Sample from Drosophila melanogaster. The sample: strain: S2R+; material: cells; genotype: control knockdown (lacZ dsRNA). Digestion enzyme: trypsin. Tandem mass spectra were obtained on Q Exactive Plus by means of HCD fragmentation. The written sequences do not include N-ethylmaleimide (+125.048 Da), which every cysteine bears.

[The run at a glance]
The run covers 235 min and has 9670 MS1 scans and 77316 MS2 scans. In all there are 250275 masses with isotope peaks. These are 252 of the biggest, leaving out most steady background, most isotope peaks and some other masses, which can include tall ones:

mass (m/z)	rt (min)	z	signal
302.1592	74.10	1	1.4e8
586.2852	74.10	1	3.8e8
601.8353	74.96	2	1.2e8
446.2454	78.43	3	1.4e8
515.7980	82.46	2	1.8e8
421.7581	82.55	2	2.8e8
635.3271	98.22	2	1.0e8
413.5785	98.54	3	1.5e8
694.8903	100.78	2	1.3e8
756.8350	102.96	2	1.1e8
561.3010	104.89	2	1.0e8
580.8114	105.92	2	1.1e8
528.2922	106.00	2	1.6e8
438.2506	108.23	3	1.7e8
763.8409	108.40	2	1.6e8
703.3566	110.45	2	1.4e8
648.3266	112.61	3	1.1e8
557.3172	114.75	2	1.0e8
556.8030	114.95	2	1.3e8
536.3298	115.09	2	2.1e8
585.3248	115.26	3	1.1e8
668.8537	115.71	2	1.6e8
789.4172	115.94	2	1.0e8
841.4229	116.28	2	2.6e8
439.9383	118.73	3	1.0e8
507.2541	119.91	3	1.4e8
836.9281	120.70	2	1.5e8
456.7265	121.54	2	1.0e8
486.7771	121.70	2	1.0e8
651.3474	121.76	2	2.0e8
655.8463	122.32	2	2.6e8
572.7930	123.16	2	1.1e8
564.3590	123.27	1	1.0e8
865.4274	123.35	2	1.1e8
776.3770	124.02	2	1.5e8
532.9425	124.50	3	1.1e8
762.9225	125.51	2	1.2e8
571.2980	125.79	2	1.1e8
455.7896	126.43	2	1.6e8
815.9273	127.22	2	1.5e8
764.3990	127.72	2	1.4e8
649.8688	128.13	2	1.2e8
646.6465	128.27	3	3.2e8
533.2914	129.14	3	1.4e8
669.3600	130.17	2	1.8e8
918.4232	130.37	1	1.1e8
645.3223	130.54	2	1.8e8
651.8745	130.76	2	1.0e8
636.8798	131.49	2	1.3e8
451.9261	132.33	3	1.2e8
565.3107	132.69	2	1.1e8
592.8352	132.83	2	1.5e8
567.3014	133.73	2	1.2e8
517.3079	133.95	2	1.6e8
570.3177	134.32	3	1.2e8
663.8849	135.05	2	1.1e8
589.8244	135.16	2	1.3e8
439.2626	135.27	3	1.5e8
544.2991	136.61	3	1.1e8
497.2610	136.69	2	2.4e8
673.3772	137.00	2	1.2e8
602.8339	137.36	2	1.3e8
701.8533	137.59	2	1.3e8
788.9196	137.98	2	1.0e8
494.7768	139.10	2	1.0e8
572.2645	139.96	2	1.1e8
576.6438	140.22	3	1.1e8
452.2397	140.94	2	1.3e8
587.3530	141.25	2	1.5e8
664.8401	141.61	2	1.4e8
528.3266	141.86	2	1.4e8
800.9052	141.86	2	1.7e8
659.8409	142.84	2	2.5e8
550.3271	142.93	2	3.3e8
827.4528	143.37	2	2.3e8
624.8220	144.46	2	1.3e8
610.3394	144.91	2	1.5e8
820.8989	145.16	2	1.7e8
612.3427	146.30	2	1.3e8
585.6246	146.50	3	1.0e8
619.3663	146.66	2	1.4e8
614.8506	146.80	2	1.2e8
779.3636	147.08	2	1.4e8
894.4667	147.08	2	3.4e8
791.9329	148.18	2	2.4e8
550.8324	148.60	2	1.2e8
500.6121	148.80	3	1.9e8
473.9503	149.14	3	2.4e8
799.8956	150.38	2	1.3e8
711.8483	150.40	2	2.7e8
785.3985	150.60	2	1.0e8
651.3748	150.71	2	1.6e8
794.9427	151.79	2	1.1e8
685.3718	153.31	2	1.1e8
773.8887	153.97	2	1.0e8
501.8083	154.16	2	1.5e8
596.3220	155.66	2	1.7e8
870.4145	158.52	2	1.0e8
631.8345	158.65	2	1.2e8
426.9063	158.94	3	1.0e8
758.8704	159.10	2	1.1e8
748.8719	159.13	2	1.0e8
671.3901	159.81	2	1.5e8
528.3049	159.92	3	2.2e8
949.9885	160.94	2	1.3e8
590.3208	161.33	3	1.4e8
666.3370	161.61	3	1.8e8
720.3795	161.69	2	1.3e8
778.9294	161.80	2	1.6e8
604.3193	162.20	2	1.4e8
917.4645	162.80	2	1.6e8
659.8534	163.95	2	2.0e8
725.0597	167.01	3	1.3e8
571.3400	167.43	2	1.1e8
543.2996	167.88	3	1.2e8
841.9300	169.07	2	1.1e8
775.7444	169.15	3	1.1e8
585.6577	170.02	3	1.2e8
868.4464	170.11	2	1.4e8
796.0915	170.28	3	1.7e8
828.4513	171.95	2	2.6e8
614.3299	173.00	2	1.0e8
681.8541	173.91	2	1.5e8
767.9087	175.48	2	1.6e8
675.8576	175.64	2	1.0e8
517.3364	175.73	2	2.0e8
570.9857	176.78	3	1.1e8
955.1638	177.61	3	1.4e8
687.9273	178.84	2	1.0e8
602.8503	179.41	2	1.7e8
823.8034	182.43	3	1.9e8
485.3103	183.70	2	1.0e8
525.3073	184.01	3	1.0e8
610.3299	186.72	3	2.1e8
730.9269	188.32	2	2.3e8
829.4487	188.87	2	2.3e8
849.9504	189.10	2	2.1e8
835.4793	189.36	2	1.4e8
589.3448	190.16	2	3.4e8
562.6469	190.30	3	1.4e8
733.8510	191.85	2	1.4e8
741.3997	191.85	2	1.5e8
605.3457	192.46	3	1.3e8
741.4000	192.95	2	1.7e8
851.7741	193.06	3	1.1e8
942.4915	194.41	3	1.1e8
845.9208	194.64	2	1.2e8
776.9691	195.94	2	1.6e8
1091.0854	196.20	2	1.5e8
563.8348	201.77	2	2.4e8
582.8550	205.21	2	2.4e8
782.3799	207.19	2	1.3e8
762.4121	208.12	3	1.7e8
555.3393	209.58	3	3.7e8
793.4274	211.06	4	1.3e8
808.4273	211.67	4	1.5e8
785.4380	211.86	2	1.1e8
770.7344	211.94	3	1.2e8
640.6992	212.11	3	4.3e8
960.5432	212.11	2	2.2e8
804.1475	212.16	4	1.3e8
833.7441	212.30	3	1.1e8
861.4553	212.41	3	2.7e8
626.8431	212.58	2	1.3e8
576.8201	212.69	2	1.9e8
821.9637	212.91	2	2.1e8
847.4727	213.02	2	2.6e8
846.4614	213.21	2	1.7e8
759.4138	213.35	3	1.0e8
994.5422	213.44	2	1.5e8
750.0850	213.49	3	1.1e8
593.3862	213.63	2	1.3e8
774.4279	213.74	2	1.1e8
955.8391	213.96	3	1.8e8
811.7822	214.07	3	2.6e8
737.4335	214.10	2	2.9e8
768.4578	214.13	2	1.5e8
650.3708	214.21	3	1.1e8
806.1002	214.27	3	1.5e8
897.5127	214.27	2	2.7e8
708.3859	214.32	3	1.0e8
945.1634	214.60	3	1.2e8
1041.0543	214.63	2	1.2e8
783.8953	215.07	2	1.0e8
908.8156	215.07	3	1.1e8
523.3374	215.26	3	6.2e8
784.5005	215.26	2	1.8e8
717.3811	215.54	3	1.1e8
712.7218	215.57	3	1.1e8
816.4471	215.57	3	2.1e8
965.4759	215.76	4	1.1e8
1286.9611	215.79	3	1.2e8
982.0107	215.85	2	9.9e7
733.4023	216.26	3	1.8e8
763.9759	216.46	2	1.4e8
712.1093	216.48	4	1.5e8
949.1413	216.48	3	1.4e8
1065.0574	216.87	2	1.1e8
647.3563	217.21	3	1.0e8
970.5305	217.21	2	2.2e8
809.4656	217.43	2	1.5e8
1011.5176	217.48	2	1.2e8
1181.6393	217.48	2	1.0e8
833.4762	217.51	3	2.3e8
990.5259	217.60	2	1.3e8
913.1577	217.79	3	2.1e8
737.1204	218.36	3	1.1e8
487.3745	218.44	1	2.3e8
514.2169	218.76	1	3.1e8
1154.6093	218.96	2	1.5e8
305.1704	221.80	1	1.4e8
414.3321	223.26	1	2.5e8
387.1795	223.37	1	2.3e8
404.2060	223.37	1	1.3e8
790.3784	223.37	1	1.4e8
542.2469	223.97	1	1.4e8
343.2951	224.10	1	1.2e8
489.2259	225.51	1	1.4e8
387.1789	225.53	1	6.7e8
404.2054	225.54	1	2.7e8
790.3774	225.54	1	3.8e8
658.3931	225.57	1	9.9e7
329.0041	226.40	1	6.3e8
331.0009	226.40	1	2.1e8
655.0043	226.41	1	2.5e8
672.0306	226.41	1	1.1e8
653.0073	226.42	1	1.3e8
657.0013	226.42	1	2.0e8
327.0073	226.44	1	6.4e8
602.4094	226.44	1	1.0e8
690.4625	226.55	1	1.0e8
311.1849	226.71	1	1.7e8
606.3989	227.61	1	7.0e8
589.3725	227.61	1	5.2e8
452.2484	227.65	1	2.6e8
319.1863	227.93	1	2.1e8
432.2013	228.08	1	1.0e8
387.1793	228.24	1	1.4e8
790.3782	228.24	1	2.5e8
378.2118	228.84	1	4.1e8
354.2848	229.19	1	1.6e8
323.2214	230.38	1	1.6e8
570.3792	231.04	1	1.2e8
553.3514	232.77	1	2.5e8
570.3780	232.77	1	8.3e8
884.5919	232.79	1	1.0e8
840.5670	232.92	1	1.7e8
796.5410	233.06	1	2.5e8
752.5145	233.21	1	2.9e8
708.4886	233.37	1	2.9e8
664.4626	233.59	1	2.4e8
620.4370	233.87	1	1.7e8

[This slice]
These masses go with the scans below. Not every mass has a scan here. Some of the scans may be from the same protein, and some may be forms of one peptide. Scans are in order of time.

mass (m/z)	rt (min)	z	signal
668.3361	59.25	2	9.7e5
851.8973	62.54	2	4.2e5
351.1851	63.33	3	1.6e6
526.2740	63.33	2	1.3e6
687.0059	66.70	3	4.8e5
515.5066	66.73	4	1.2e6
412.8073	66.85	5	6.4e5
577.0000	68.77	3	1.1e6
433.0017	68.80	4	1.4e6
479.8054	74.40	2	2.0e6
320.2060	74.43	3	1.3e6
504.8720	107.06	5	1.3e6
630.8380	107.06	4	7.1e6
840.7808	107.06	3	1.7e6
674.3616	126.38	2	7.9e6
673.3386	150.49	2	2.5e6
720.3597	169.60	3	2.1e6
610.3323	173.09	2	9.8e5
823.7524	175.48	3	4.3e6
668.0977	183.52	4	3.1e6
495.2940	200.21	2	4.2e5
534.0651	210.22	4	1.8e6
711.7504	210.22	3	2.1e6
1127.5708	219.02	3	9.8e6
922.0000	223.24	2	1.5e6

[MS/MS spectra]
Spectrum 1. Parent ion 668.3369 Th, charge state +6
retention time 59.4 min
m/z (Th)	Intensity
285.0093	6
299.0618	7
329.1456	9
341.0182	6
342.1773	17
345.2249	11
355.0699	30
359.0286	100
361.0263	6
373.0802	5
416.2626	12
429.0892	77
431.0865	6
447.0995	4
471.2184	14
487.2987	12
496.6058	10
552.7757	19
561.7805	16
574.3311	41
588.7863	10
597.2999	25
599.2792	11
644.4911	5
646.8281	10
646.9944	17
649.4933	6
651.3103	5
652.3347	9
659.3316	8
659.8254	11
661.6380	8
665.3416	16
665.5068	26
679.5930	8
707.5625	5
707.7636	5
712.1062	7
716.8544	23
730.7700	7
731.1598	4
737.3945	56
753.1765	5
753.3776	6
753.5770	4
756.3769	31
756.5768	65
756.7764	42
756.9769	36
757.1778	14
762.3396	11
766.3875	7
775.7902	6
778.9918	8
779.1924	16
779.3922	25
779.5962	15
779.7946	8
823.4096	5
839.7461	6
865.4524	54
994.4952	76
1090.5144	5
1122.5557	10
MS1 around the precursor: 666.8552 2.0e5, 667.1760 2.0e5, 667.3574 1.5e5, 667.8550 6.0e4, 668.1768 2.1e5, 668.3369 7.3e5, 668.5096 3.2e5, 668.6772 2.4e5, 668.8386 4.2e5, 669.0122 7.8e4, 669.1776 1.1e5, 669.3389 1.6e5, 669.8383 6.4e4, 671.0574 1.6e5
What each peak is: none
Interpretation: no reliable match

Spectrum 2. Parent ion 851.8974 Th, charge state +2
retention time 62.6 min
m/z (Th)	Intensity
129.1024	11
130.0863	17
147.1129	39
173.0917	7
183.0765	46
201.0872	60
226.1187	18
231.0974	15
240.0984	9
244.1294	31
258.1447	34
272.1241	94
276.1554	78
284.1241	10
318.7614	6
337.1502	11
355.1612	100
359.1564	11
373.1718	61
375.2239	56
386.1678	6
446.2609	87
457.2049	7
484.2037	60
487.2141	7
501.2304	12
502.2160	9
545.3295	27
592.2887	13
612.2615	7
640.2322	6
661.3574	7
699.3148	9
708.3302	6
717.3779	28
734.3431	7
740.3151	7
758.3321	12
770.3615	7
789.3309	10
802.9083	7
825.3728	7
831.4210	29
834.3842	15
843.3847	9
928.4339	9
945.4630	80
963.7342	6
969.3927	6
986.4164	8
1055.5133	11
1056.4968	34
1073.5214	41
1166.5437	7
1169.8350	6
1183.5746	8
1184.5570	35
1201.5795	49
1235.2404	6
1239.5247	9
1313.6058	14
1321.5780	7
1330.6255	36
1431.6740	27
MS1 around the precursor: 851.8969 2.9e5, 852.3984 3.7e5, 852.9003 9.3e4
What each peak is: 129.10: y1-H2O, 130.09: y1-NH3, 147.11: y1, 173.09: a2, 183.08: b2-H2O, 201.09: b2, 231.10: int. TE, 244.13: a3, 258.14: y2-H2O, 272.12: b3, 276.16: y2, 355.16: b4-H2O, 359.16: int. TEQ, 373.17: b4, 375.22: y3, 386.17: int. EQQ, 446.26: y4, 484.20: b5-H2O, 487.21: int. TEQQ, 502.22: b5, 545.33: y5, 592.29: y11-H2O^2, 612.26: b6-H2O, 717.38: y7, 740.32: b7-H2O, 758.33: b7, 831.42: y8, 843.38: p-NH3^2, 928.43: y9-NH3, 945.46: y9, 969.39: b9-NH3, 986.42: b9, 1055.51: y10-H2O, 1056.50: y10-NH3, 1073.52: y10, 1183.57: y11-H2O, 1184.56: y11-NH3, 1201.58: y11, 1239.52: b12-H2O, 1313.61: y12-NH3, 1330.63: y12, 1431.67: y13
Interpretation: (+42.01)-SAATEQQNNGDVAVEK, probability 99%

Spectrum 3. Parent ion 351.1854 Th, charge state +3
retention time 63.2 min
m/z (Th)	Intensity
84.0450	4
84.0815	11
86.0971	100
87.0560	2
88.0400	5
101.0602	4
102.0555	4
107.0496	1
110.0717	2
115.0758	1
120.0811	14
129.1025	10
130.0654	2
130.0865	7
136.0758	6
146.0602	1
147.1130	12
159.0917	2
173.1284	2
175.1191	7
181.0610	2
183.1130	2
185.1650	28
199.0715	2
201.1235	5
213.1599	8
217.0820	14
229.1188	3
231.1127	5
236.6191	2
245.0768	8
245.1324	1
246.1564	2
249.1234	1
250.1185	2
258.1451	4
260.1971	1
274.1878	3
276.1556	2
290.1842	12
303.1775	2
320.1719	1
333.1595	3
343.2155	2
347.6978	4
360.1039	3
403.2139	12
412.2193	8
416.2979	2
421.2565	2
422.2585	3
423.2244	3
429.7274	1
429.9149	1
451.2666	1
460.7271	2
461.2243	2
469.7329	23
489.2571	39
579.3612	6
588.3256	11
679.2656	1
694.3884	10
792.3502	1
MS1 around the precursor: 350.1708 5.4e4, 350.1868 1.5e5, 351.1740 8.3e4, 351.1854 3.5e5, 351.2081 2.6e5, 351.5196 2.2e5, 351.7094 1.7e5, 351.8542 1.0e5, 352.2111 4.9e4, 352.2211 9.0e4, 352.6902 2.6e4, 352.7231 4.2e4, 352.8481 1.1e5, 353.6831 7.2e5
What each peak is: 84.05: Imm-E-H2O, 84.08: Imm-K-NH3, 86.10: Imm-L/I, 88.04: Imm-D, 102.06: Imm-E, 129.10: y1-H2O, 130.09: y1-NH3, 136.08: Imm-Y, 147.11: y1, 201.12: a2, 217.08: int. DE-CO, 229.12: b2, 245.08: int. DE, 260.20: y2, 290.18: y4^2, 320.17: int. YR, 347.70: y5^2, 360.10: int. DED, 403.21: y6-H2O^2, 412.22: y6^2, 416.30: y3, 460.73: y7-H2O^2, 461.22: y7-NH3^2, 469.73: y7^2, 579.36: y4, 694.39: y5, 792.35: b6
Interpretation: LDEDYRLK, probability 99%

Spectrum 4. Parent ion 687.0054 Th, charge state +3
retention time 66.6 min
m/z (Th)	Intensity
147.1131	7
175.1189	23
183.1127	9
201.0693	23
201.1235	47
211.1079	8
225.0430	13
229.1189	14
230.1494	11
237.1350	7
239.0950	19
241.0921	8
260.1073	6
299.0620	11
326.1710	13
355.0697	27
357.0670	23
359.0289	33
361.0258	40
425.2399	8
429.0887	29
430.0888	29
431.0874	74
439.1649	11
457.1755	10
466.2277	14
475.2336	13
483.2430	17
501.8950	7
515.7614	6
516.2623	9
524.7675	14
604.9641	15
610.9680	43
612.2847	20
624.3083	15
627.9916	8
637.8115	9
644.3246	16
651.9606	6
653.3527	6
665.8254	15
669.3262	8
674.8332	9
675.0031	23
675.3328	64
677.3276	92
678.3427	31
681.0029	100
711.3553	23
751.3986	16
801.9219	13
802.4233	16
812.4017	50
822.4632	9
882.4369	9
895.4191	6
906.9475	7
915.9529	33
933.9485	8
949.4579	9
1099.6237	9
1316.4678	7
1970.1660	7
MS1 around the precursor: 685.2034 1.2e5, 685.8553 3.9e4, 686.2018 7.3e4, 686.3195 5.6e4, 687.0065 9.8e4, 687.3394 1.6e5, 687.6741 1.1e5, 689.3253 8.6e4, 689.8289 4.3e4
What each peak is: 175.12: y1, 201.12: a2, 211.11: b2-H2O, 229.12: b2, 230.15: int. TK, 237.14: int. VH, 326.17: int. PVE, 425.24: int. PVEV, 439.16: b3-H2O, 457.18: b3, 466.23: y8-H2O^2, 475.23: y8^2, 483.24: y4, 515.76: y9-H2O^2, 524.77: y9^2, 610.97: y15^3, 612.28: y5, 624.31: b10^2, 665.83: b11-H2O^2, 674.83: b11^2, 678.34: y12-H2O^2, 681.00: p-H2O^3, 711.36: y6, 751.40: y13^2, 801.92: y14^2, 802.42: y14^2 M+1, 812.40: y7, 882.44: b7, 906.95: y15-H2O^2, 915.95: y15^2, 933.95: b16-H2O^2, 949.46: y8
Interpretation: EVCTKPVEVHTVEGNHR, probability 99%

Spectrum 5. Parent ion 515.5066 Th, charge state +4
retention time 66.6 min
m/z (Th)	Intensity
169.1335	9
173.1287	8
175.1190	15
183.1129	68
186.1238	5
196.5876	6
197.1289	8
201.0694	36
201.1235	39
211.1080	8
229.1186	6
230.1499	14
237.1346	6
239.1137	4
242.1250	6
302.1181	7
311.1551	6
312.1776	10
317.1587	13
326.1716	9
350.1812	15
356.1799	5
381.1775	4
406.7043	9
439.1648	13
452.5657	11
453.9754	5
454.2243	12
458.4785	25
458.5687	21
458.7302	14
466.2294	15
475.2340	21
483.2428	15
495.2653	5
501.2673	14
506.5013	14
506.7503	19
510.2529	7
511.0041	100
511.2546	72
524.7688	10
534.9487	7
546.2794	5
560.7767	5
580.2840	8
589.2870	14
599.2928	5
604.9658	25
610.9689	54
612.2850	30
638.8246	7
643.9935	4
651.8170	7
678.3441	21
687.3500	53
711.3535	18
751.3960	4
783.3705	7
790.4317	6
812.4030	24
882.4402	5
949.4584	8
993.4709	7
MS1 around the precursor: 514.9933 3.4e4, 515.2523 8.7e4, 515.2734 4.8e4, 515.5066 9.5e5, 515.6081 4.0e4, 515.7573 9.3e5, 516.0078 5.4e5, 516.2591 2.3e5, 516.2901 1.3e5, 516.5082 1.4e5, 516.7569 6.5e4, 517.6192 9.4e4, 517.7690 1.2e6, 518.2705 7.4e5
Same neutral mass as scan 4, at another charge and at about the same time. The peaks in common include scan 4's y5, y6, y7, y8, y8^2, y9^2, y13^2 and y15^3.
What each peak is: 169.13: int. PV-CO, 175.12: y1, 197.13: int. PV, 201.12: a2, 211.11: b2-H2O, 229.12: b2, 230.15: int. TK, 237.13: int. VH, 239.11: int. HT, 242.13: y4^2, 312.18: y2, 317.16: y8^3, 326.17: int. PVE, 350.18: y9^3, 356.18: y6^2, 406.70: y7^2, 439.16: b3-H2O, 458.48: y15^4, 458.57: y12^3, 458.73: y15^4 M+1, 466.23: y8-H2O^2, 475.23: y8^2, 483.24: y4, 501.27: y13^3, 511.00: p-H2O^4, 511.25: p-NH3^4, 524.77: y9^2, 534.95: y14^3, 580.28: y10-H2O^2, 589.29: y10^2, 610.97: y15^3, 612.29: y5, 638.82: y11^2, 643.99: y16^3, 678.34: y12-H2O^2, 687.35: y12^2, 711.35: y6, 751.40: y13^2, 783.37: b6, 812.40: y7, 882.44: b7, 949.46: y8, 993.47: b8-H2O
Interpretation: EVCTKPVEVHTVEGNHR, probability 99%

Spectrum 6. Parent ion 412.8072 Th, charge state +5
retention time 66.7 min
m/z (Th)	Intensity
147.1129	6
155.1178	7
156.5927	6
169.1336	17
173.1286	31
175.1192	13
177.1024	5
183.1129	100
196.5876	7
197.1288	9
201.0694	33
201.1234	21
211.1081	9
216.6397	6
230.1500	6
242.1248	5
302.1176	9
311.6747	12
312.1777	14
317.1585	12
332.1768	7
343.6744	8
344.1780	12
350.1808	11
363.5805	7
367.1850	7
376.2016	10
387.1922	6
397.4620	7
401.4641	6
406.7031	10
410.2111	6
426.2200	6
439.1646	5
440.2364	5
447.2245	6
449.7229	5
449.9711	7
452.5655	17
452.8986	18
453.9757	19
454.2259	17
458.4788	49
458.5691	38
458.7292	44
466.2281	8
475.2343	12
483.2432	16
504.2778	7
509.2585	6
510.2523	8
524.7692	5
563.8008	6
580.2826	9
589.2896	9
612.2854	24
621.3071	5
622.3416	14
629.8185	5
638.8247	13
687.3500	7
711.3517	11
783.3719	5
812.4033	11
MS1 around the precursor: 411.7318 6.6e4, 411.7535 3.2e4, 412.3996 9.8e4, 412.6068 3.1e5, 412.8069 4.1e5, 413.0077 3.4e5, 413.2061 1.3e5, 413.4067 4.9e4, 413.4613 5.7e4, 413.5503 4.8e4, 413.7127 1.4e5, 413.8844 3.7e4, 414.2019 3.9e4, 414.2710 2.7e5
What each peak is: 156.59: y2^2, 175.12: y1, 201.12: a2, 211.11: b2-H2O, 242.12: y4^2, 312.18: y2, 317.16: y8^3, 350.18: y9^3, 406.70: y7^2, 426.22: y3, 439.16: b3-H2O, 458.57: y12^3, 466.23: y8-H2O^2, 475.23: y8^2, 483.24: y4, 524.77: y9^2, 580.28: y10-H2O^2, 589.29: y10^2, 612.29: y5, 629.82: y11-H2O^2, 638.82: y11^2, 687.35: y12^2, 711.35: y6, 783.37: b6, 812.40: y7
Interpretation: EVCTKPVEVHTVEGNHR via the M+1 peak, probability 99%

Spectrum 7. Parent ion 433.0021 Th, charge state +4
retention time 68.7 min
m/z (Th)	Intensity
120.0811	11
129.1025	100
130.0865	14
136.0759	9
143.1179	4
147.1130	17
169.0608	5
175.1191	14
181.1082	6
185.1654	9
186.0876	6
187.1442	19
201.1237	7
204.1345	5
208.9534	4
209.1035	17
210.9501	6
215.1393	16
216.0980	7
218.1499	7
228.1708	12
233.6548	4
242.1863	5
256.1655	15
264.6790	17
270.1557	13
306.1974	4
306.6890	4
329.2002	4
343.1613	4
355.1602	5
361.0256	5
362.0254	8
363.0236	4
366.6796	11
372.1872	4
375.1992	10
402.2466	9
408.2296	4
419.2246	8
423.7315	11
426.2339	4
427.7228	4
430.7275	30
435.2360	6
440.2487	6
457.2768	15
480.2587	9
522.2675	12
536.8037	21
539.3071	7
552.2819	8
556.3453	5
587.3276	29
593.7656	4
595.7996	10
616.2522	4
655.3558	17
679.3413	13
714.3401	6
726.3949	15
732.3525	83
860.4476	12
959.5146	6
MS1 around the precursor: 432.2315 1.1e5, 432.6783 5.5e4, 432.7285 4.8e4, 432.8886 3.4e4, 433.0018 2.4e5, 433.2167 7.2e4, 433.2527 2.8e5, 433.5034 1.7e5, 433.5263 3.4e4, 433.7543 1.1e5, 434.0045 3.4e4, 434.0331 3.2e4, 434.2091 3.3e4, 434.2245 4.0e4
What each peak is: 129.10: y1-H2O, 130.09: y1-NH3, 147.11: y1, 201.12: y2-NH3, 218.15: y2, 242.19: b2, 329.20: b6^2, 366.68: y7^2, 419.22: y4, 430.73: y8^2, 440.25: b4-NH3, 457.28: b4, 480.26: y9^2, 536.80: y10^2, 539.31: y15^3, 556.35: b5, 587.33: y11^2, 714.34: y7-H2O, 732.35: y7, 860.45: y8, 959.51: y9
Interpretation: LKTNVTLVKPTDNSAK, probability 99%

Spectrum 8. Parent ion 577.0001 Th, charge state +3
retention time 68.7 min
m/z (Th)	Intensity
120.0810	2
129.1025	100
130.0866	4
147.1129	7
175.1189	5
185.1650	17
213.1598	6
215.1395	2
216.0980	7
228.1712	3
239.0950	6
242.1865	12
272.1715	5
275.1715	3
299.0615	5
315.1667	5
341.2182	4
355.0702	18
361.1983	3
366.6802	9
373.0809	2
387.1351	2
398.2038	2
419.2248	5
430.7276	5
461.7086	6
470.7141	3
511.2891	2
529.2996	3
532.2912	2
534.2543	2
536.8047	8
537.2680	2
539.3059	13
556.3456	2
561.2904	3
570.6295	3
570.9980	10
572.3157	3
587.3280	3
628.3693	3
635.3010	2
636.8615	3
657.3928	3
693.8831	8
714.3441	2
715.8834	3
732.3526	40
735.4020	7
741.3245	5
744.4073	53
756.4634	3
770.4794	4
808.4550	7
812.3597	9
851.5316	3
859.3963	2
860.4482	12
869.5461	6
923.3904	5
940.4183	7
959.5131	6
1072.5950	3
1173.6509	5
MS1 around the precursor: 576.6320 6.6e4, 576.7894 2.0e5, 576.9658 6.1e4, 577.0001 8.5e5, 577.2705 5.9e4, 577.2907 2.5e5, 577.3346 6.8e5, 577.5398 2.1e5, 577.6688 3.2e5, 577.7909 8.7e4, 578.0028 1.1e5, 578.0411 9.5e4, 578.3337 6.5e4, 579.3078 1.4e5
Same neutral mass as scan 7, in a different charge state and at about the same time. Recurring here: scan 7's y7, y7^2, y8, y8^2, y9, y10^2, y11^2 and y15^3.
What each peak is: 129.10: y1-H2O, 130.09: y1-NH3, 147.11: y1, 215.14: int. TL, 216.10: int. TN, 228.17: int. VK, 242.19: b2, 315.17: int. TNV, 366.68: y7^2, 419.22: y4, 430.73: y8^2, 534.25: y5, 536.80: y10^2, 539.31: y15^3, 556.35: b5, 571.00: p-H2O^3, 587.33: y11^2, 635.30: y6, 636.86: y12^2, 657.39: b6, 693.88: y13^2, 714.34: y7-H2O, 732.35: y7, 735.40: y14-H2O^2, 744.41: y14^2, 770.48: b7, 808.46: y15^2, 851.53: b8-H2O, 860.45: y8, 869.55: b8, 959.51: y9, 1072.60: y10, 1173.65: y11
Interpretation: LKTNVTLVKPTDNSAK, probability 99%
Likely also present: VIQAGM(+15.99)FDQK/2 at m/z 576.79, with 213.16: b2, 275.17: y2, 341.22: b3, 537.27: y4, 741.32: y6, 812.36: y7, 940.42: y8

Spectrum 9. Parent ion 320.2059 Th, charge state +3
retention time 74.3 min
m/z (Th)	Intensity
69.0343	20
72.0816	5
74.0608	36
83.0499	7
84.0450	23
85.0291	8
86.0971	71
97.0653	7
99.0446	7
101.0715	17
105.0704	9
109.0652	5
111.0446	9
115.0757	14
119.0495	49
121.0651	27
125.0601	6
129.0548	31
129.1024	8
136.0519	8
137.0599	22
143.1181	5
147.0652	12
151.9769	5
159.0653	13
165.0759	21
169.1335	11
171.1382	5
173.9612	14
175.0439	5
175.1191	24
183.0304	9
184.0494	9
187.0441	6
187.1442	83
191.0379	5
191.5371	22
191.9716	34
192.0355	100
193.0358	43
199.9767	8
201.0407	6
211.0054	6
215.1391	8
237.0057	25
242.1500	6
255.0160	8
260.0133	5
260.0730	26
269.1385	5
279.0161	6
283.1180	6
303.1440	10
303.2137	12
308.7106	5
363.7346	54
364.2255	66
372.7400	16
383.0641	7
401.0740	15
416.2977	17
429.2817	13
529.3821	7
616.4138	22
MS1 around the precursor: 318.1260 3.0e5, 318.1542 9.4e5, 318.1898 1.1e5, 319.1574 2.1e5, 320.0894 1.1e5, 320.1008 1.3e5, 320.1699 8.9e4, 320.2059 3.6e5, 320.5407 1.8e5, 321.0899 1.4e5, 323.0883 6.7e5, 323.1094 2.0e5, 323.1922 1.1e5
What each peak is: 74.06: a1, 84.05: Imm-Q-NH3, 86.10: Imm-L/I, 101.07: Imm-Q, 175.12: y1, 187.14: a2, 215.14: b2, 303.21: y2, 308.71: y5^2, 363.73: y6-H2O^2, 364.23: y6-NH3^2, 372.74: y6^2, 416.30: y3, 429.28: y7^2, 529.38: y4, 616.41: y5
Interpretation: TIQSILKR, probability 99%

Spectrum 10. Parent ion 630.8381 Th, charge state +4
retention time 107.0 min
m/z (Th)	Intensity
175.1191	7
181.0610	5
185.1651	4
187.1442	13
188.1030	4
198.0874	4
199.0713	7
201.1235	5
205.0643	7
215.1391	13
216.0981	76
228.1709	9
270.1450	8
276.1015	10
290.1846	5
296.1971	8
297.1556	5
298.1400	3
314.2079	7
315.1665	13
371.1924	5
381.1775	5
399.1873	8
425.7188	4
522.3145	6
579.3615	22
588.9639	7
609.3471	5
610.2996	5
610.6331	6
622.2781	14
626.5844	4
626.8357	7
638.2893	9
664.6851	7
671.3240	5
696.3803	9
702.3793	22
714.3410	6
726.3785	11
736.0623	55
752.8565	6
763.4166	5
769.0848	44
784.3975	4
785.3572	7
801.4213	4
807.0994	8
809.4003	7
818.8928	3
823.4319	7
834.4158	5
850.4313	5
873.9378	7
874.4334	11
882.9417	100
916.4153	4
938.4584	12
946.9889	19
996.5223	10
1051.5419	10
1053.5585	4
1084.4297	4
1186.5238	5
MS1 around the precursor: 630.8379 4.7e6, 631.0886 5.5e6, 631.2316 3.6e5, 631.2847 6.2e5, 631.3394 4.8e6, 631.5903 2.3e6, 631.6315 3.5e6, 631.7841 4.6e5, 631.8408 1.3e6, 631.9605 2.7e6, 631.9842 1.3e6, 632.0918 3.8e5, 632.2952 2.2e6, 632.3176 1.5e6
What each peak is: 187.14: int. TL-CO, 188.10: a2, 198.09: b2-H2O, 199.07: b2-NH3, 201.12: int. VT, 215.14: int. TL, 216.10: b2, 228.17: int. VK, 290.18: y4^2, 296.20: int. VTL-H2O, 297.16: b3-H2O, 298.14: b3-NH3, 314.21: int. VTL, 315.17: b3, 399.19: b4-NH3, 579.36: y4, 588.96: y15^3, 626.58: p-NH3^4, 626.84: b12-H2O^2, 664.69: y17^3, 702.38: y18^3, 726.38: y12^2, 736.06: y19^3, 769.08: y20^3, 807.10: y21^3, 823.43: y6, 834.42: y14^2, 873.94: y15-H2O^2, 874.43: y15-NH3^2, 882.94: y15^2, 938.46: y7, 946.99: y16^2, 996.52: y17^2, 1051.54: y8
Interpretation: TNVTLVKPTDNSAKLDEDYRLK, probability 99%

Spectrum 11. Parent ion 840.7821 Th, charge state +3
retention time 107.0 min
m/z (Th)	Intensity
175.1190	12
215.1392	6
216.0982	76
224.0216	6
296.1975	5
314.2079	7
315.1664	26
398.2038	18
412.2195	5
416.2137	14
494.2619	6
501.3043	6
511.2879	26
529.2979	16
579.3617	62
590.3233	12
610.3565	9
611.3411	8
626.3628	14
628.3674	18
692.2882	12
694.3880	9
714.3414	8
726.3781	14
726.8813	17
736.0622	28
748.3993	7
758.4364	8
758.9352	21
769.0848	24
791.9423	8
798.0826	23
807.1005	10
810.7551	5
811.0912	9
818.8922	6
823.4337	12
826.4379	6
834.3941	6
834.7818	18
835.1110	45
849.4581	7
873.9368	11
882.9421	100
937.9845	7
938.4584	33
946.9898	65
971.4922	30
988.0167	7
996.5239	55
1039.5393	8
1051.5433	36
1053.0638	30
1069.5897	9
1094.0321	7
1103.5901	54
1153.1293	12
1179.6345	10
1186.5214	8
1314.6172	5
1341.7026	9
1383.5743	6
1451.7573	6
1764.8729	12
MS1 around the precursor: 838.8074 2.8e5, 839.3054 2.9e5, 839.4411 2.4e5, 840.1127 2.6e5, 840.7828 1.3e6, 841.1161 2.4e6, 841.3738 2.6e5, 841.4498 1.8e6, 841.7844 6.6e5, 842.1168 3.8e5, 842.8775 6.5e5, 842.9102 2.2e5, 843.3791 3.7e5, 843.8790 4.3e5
The same neutral mass as scan 10, in a different charge state and at about the same time. The peaks in common include that scan's y8, y12^2, y15^2, y16^2, y17^2, y19^3, y20^3 and y21^3.
What each peak is: 215.14: int. TL, 216.10: b2, 296.20: int. VTL-H2O, 314.21: int. VTL, 315.17: b3, 398.20: b4-H2O, 412.22: y6^2, 416.21: b4, 501.30: a5, 511.29: b5-H2O, 529.30: b5, 579.36: y4, 590.32: y9^2, 610.36: b6-H2O, 611.34: b6-NH3, 628.37: b6, 694.39: y5, 726.38: y12^2, 726.88: y12^2 M+1, 736.06: y19^3, 769.08: y20^3, 791.94: b15^2, 807.10: y21^3, 823.43: y6, 834.78: p-H2O^3, 835.11: p-NH3^3, 849.46: b16^2, 873.94: y15-H2O^2, 882.94: y15^2, 937.98: y16-H2O^2, 938.46: y7, 946.99: y16^2, 971.49: b18^2, 988.02: y17-NH3^2, 996.52: y17^2, 1051.54: y8, 1053.06: y18^2, 1069.59: b10, 1103.59: y19^2, 1153.13: y20^2, 1179.63: y9, 1341.70: b13, 1451.76: y12, 1764.87: y15
Interpretation: TNVTLVKPTDNSAKLDEDYRLK, probability 99%

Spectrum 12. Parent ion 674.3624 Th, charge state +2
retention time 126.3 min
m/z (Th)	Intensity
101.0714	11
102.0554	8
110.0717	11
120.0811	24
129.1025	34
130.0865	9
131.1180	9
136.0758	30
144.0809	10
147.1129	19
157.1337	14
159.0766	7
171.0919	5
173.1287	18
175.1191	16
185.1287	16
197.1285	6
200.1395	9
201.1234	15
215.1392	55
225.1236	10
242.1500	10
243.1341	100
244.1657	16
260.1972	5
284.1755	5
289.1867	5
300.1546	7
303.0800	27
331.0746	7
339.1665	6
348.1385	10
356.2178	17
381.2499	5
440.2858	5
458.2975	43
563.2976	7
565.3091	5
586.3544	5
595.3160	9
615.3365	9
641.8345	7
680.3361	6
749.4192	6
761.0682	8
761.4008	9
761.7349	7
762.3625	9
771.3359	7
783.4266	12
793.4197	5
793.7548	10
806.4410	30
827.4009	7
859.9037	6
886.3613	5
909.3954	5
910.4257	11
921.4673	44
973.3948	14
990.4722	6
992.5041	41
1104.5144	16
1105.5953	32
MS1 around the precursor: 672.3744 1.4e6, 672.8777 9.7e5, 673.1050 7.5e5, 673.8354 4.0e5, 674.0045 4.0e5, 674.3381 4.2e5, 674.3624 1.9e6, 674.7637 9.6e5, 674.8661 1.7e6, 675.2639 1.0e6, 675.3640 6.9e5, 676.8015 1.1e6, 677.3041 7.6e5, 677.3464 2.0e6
What each peak is: 101.07: Imm-Q, 102.06: Imm-E, 129.10: y1-H2O, 130.09: y1-NH3, 136.08: Imm-Y, 147.11: y1, 157.13: int. LA-CO, 185.13: int. LA, 215.14: a2, 225.12: b2-H2O, 243.13: b2, 260.20: y2, 300.15: int. LAD, 356.22: b3, 440.29: y4-H2O, 458.30: y4, 586.35: y5, 749.42: y6, 762.36: b7, 806.44: y7, 921.47: y8, 992.50: y9, 1105.60: y10
Interpretation: LELADGYQPTLK, probability 99%
Likely also present: CFSDGM(+15.99)YDAAK/2 at m/z 674.76, with 289.19: y3, 771.34: y7, 886.36: y8, 973.39: y9

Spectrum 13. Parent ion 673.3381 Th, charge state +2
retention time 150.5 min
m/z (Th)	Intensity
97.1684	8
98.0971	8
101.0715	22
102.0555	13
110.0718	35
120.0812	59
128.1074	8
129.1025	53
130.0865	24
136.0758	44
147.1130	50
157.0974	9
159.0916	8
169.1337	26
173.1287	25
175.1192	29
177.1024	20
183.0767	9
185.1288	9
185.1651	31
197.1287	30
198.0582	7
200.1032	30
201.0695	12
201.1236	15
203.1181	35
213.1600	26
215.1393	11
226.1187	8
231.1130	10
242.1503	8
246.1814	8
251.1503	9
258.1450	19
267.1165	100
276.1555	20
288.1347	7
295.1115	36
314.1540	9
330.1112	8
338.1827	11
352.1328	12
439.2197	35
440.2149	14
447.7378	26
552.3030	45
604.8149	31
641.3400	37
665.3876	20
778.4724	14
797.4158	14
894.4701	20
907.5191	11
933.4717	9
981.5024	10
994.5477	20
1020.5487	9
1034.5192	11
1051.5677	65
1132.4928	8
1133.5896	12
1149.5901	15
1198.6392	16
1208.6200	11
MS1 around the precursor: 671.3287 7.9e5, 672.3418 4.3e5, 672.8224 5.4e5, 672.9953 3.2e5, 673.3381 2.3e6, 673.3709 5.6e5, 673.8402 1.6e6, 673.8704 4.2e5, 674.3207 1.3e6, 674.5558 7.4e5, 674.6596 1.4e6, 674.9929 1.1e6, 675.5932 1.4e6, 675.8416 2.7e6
What each peak is: 102.06: Imm-E, 120.08: Imm-F, 129.10: y1-H2O, 130.09: y1-NH3, 136.08: Imm-Y, 147.11: y1, 231.11: b2-CH4SO, 258.15: y2-H2O, 267.12: a2, 276.16: y2, 288.13: b3-CH4SO, 295.11: b2, 352.13: b3, 439.22: y3, 552.30: y4, 641.34: p-CH4SO^2, 665.39: y5, 778.47: y6, 907.52: y7, 994.55: y8, 1051.57: y9, 1198.64: y10
Interpretation: M(+15.99)FGSELILYEK, probability 99%

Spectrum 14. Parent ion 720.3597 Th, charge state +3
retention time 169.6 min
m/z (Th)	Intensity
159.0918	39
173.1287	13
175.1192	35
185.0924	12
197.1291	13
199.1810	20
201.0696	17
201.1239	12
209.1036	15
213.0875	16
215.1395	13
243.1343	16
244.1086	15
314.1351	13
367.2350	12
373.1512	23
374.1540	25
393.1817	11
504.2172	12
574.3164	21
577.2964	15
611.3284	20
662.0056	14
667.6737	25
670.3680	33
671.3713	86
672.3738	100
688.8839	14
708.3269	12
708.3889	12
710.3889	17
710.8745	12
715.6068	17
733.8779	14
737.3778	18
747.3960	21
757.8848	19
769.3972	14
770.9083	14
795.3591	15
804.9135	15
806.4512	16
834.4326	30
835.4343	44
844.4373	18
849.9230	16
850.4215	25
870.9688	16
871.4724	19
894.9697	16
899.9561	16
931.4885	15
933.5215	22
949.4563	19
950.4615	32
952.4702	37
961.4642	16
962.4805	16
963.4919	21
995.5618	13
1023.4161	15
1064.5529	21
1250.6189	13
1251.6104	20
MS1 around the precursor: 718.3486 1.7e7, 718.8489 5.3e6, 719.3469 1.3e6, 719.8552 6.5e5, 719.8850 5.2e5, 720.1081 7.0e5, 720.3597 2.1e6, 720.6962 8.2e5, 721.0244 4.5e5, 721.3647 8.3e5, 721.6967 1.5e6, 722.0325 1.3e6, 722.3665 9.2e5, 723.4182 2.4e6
What each peak is: none
Interpretation: unknown

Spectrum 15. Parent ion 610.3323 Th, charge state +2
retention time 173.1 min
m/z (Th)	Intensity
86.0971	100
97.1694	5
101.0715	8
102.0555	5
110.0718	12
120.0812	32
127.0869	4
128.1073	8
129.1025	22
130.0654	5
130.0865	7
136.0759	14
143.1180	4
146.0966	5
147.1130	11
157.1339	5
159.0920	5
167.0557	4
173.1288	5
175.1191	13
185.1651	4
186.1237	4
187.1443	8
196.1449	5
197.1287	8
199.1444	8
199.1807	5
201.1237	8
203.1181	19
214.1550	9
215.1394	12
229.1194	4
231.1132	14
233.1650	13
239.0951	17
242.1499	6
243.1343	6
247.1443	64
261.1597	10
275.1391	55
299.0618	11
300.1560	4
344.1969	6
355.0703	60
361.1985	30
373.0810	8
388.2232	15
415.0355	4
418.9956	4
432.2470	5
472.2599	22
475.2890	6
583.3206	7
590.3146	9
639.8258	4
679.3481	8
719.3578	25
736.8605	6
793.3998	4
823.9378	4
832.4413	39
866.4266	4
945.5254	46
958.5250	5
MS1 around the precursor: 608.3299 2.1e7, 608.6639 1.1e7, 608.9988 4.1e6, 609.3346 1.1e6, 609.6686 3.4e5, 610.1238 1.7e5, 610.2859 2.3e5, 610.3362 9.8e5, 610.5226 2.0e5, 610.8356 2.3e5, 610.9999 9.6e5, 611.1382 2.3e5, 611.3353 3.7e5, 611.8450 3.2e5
What each peak is: 86.10: Imm-L/I, 101.07: Imm-Q, 102.06: Imm-E, 120.08: Imm-F, 129.10: y1-H2O, 130.09: y1-NH3, 147.11: y1, 173.13: int. SL-CO, 201.12: int. SL, 215.14: int. IE-CO, 233.17: int. FL-CO, 243.13: int. IE, 247.14: a2, 261.16: int. FL, 275.14: b2, 388.22: b3, 475.29: y4, 590.31: y5, 719.36: y6, 832.44: y7, 945.53: y8
Interpretation: (+26.02)-TFLIEDQSLK, probability 60%; else something else, probability 40%

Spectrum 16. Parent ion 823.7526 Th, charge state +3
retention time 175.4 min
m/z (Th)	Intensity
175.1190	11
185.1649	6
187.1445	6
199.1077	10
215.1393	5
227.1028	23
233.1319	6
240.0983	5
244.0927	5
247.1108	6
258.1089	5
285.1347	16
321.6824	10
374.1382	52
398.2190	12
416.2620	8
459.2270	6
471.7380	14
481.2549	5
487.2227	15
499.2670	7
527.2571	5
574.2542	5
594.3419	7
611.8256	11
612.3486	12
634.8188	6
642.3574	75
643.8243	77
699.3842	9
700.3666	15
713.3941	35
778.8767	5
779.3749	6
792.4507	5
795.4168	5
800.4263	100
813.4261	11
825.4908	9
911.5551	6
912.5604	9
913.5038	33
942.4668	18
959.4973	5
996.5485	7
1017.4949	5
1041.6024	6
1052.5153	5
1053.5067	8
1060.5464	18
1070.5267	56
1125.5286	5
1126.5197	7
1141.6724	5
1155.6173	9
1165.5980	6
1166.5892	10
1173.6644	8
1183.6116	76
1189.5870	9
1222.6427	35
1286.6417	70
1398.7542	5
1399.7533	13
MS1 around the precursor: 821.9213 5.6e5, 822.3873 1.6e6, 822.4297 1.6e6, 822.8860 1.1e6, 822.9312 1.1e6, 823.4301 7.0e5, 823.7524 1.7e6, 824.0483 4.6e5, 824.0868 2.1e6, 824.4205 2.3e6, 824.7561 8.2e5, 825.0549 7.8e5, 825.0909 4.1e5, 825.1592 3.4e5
What each peak is: 175.12: y1, 187.14: int. LT-CO, 199.11: int. PE-CO, 215.14: int. LT, 227.10: int. PE, 240.10: int. EQ-H2O, 244.09: int. NE, 258.11: int. EQ, 285.13: b2, 321.68: y5^2, 374.14: int. PEM(+15.99), 398.22: b3, 416.26: y3, 471.74: b8^2, 481.25: b4-H2O, 487.22: int. LPEM(+15.99), 499.27: b4, 527.26: b9-NH3^2, 574.25: int. PEM(+15.99)IS, 594.34: b5-H2O, 611.83: y11-CH4SO^2, 612.35: b5, 634.82: y11-H2O^2, 642.36: y5, 643.82: y11^2, 699.38: b6, 700.37: y12^2, 713.39: y6, 778.88: b13^2, 779.37: b13^2 M+1, 795.42: b7-H2O, 800.43: y7, 813.43: b7, 913.50: y8, 942.47: b8, 996.55: y9-CH4SO, 1052.52: b9-H2O, 1053.51: b9-NH3, 1060.55: y9, 1070.53: b9, 1155.62: a10, 1165.60: b10-H2O, 1166.59: b10-NH3, 1183.61: b10, 1189.59: y10, 1222.64: y11-CH4SO, 1286.64: y11
Interpretation: FHLTLSNEQLPEM(+15.99)ISAPELQR, probability 99%

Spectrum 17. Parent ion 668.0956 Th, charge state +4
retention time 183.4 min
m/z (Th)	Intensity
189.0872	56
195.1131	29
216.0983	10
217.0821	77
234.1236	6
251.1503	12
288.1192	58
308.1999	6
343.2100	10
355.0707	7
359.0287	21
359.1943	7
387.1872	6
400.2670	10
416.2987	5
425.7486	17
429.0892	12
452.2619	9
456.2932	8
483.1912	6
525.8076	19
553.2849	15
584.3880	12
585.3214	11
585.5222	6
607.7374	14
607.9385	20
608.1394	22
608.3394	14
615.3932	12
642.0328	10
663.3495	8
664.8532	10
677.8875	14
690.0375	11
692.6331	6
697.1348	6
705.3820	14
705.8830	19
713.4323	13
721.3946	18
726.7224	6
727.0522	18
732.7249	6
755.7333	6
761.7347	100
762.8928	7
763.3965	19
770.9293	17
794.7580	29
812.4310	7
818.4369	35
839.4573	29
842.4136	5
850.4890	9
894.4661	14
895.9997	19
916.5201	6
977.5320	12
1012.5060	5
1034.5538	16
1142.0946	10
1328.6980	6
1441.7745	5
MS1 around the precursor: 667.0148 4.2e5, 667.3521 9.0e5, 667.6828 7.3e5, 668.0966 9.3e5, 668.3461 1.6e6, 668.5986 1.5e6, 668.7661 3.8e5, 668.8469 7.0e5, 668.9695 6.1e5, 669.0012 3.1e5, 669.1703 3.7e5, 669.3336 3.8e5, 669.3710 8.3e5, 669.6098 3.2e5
What each peak is: 189.09: a2, 216.10: int. SQ, 217.08: b2, 251.15: int. LH, 288.12: b3, 343.21: y3, 359.19: a4, 387.19: b4, 425.75: y7^2, 456.29: y4, 525.81: y9^2, 584.39: y5, 664.85: y11^2, 690.04: y17^3, 713.43: y6, 721.39: y12^2, 732.72: y18^3, 761.73: y19^3, 770.93: y13^2, 794.76: y20^3, 818.44: y21^3, 839.46: y14^2, 850.49: y7, 896.00: y15^2, 977.53: y16^2, 1034.55: y17^2, 1142.09: y19^2, 1328.70: y11, 1441.77: y12
Interpretation: SEAVSQNYLHVIYDSLHEKLPAR, probability 99%

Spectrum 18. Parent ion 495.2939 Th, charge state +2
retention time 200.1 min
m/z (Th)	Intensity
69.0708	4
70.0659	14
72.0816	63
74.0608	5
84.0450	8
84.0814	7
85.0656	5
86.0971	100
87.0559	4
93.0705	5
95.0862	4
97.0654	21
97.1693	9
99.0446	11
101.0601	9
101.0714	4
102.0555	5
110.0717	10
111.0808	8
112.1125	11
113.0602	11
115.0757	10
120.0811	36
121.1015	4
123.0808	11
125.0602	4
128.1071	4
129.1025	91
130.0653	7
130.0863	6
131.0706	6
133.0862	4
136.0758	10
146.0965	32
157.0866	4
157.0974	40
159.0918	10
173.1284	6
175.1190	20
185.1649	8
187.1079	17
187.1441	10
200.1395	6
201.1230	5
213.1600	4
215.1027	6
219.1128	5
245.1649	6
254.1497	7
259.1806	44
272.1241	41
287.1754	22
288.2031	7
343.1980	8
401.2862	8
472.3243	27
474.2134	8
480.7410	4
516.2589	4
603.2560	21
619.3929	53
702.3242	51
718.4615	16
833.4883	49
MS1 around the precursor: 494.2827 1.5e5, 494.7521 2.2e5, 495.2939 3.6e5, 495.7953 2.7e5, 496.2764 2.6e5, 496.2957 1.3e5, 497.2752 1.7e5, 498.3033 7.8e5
What each peak is: 72.08: Imm-V, 86.10: Imm-L/I, 120.08: Imm-F, 129.10: a2, 157.10: b2, 175.12: y1, 187.11: int. VD-CO, 215.10: int. VD, 219.11: int. FA, 272.12: b3, 288.20: y2, 401.29: y3, 472.32: y4, 619.39: y5, 718.46: y6, 833.49: y7
Interpretation: GVDVFALLR, probability 99%

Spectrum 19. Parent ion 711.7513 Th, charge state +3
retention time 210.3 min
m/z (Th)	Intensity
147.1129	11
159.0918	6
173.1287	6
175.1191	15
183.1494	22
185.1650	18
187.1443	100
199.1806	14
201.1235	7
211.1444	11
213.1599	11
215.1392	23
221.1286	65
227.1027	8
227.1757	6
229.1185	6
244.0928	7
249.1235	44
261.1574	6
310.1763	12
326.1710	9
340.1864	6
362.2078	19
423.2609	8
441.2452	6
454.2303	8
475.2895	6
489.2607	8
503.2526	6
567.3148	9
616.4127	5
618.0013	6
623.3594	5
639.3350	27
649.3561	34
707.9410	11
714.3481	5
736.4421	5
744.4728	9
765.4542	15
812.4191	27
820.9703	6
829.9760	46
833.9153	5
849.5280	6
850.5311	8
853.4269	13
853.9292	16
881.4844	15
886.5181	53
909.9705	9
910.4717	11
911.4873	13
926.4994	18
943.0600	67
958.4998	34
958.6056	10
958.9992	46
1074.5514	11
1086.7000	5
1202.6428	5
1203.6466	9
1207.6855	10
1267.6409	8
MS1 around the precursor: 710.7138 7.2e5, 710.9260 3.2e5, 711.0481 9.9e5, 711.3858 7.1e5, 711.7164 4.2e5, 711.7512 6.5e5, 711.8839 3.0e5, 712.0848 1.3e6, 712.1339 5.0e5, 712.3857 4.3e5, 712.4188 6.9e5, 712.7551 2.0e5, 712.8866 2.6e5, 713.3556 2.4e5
What each peak is: 175.12: y1, 221.13: a2, 249.12: b2, 362.21: b3, 475.29: b4, 616.41: y5, 707.94: y12^2, 744.47: y6, 765.45: y13^2, 820.97: y14-H2O^2, 829.98: y14^2, 886.52: y15^2, 943.06: y16^2, 958.61: y8, 1086.70: y9
Interpretation: TFLIEDQSLKTIQSILKR, probability 90%

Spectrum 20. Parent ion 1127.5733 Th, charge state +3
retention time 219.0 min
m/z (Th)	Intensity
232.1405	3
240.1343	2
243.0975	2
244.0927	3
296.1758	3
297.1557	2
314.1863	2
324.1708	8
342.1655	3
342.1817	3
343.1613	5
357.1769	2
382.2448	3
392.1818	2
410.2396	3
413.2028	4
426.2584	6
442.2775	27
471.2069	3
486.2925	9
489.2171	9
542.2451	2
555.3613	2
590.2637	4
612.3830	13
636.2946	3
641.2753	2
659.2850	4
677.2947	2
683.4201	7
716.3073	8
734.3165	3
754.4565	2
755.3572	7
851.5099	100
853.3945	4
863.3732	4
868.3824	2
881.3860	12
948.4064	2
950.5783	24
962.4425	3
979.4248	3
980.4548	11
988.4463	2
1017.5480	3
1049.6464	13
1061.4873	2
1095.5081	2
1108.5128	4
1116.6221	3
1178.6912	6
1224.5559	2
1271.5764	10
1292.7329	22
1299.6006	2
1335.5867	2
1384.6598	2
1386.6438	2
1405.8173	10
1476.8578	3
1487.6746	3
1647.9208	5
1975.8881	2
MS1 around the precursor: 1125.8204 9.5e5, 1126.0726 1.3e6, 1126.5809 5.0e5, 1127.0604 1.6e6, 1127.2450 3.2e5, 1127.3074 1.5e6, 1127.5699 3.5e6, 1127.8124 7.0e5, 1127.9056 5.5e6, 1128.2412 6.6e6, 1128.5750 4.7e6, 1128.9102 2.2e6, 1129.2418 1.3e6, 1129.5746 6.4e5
What each peak is: none
Interpretation: unknown

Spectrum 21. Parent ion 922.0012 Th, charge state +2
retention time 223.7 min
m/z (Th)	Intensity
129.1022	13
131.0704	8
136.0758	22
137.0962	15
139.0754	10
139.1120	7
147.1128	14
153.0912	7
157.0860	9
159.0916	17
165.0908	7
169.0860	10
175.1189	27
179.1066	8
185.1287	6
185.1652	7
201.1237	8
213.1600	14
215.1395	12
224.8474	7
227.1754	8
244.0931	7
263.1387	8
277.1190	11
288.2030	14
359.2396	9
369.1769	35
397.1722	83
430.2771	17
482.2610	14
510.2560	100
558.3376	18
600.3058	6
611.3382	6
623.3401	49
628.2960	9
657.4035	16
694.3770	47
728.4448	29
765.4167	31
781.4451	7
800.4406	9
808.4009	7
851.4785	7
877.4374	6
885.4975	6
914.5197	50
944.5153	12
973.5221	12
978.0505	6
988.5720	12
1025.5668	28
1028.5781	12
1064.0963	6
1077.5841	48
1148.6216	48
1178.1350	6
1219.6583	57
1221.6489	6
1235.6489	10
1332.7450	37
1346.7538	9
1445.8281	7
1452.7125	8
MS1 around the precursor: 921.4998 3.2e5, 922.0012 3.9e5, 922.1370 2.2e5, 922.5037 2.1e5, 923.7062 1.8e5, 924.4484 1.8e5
What each peak is: none
Interpretation: no confident match

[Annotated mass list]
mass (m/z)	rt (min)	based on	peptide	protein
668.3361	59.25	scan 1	unlabelled	-
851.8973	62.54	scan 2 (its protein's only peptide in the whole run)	(+42.01)-SAATEQQNNGDVAVEK	Bacc (rests on one peptide)
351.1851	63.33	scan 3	LDEDYRLK	FASN1
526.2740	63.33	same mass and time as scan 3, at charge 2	LDEDYRLK	FASN1
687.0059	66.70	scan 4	EVCTKPVEVHTVEGNHR	FASN1
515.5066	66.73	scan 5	EVCTKPVEVHTVEGNHR	FASN1
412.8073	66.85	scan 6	EVCTKPVEVHTVEGNHR via the M+1 peak	FASN1
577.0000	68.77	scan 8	LKTNVTLVKPTDNSAK	FASN1
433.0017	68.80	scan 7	LKTNVTLVKPTDNSAK	FASN1
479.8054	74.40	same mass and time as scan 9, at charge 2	TIQSILKR	FASN1
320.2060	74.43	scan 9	TIQSILKR	FASN1
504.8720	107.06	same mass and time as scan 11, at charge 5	TNVTLVKPTDNSAKLDEDYRLK	FASN1
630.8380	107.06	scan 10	TNVTLVKPTDNSAKLDEDYRLK	FASN1
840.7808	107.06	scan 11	TNVTLVKPTDNSAKLDEDYRLK	FASN1
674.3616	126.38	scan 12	LELADGYQPTLK	FASN1
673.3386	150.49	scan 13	M(+15.99)FGSELILYEK	Su(z)12
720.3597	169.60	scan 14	unlabelled	-
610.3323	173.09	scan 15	(+26.02)-TFLIEDQSLK (uncertain)	FASN1, if the peptide is right
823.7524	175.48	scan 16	FHLTLSNEQLPEM(+15.99)ISAPELQR	Su(z)12
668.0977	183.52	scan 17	SEAVSQNYLHVIYDSLHEKLPAR	Su(z)12
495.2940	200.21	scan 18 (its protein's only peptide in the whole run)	GVDVFALLR	Uncharacterized protein, isoform C (Q9VHY2) (rests on one peptide)
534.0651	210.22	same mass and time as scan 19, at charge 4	TFLIEDQSLKTIQSILKR	FASN1
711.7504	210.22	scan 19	TFLIEDQSLKTIQSILKR	FASN1
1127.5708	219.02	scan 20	unlabelled	-
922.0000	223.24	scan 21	unlabelled	-

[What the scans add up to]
- Scans 3, 4, 5, 6, 7, 8, 9, 10, 11, 12 and 19: 7 peptides of Fatty acid synthase (FASN1, B7Z001). These scans cover residues 2467-2537 of its 2540 residues. Scan 15 may belong here too.
- Scans 13, 16 and 17: 3 peptides of Polycomb protein Su(z)12 (Su(z)12, Q9NJG9). These scans cover residues 117-139, 256-266 and 323-343 of its 900 residues.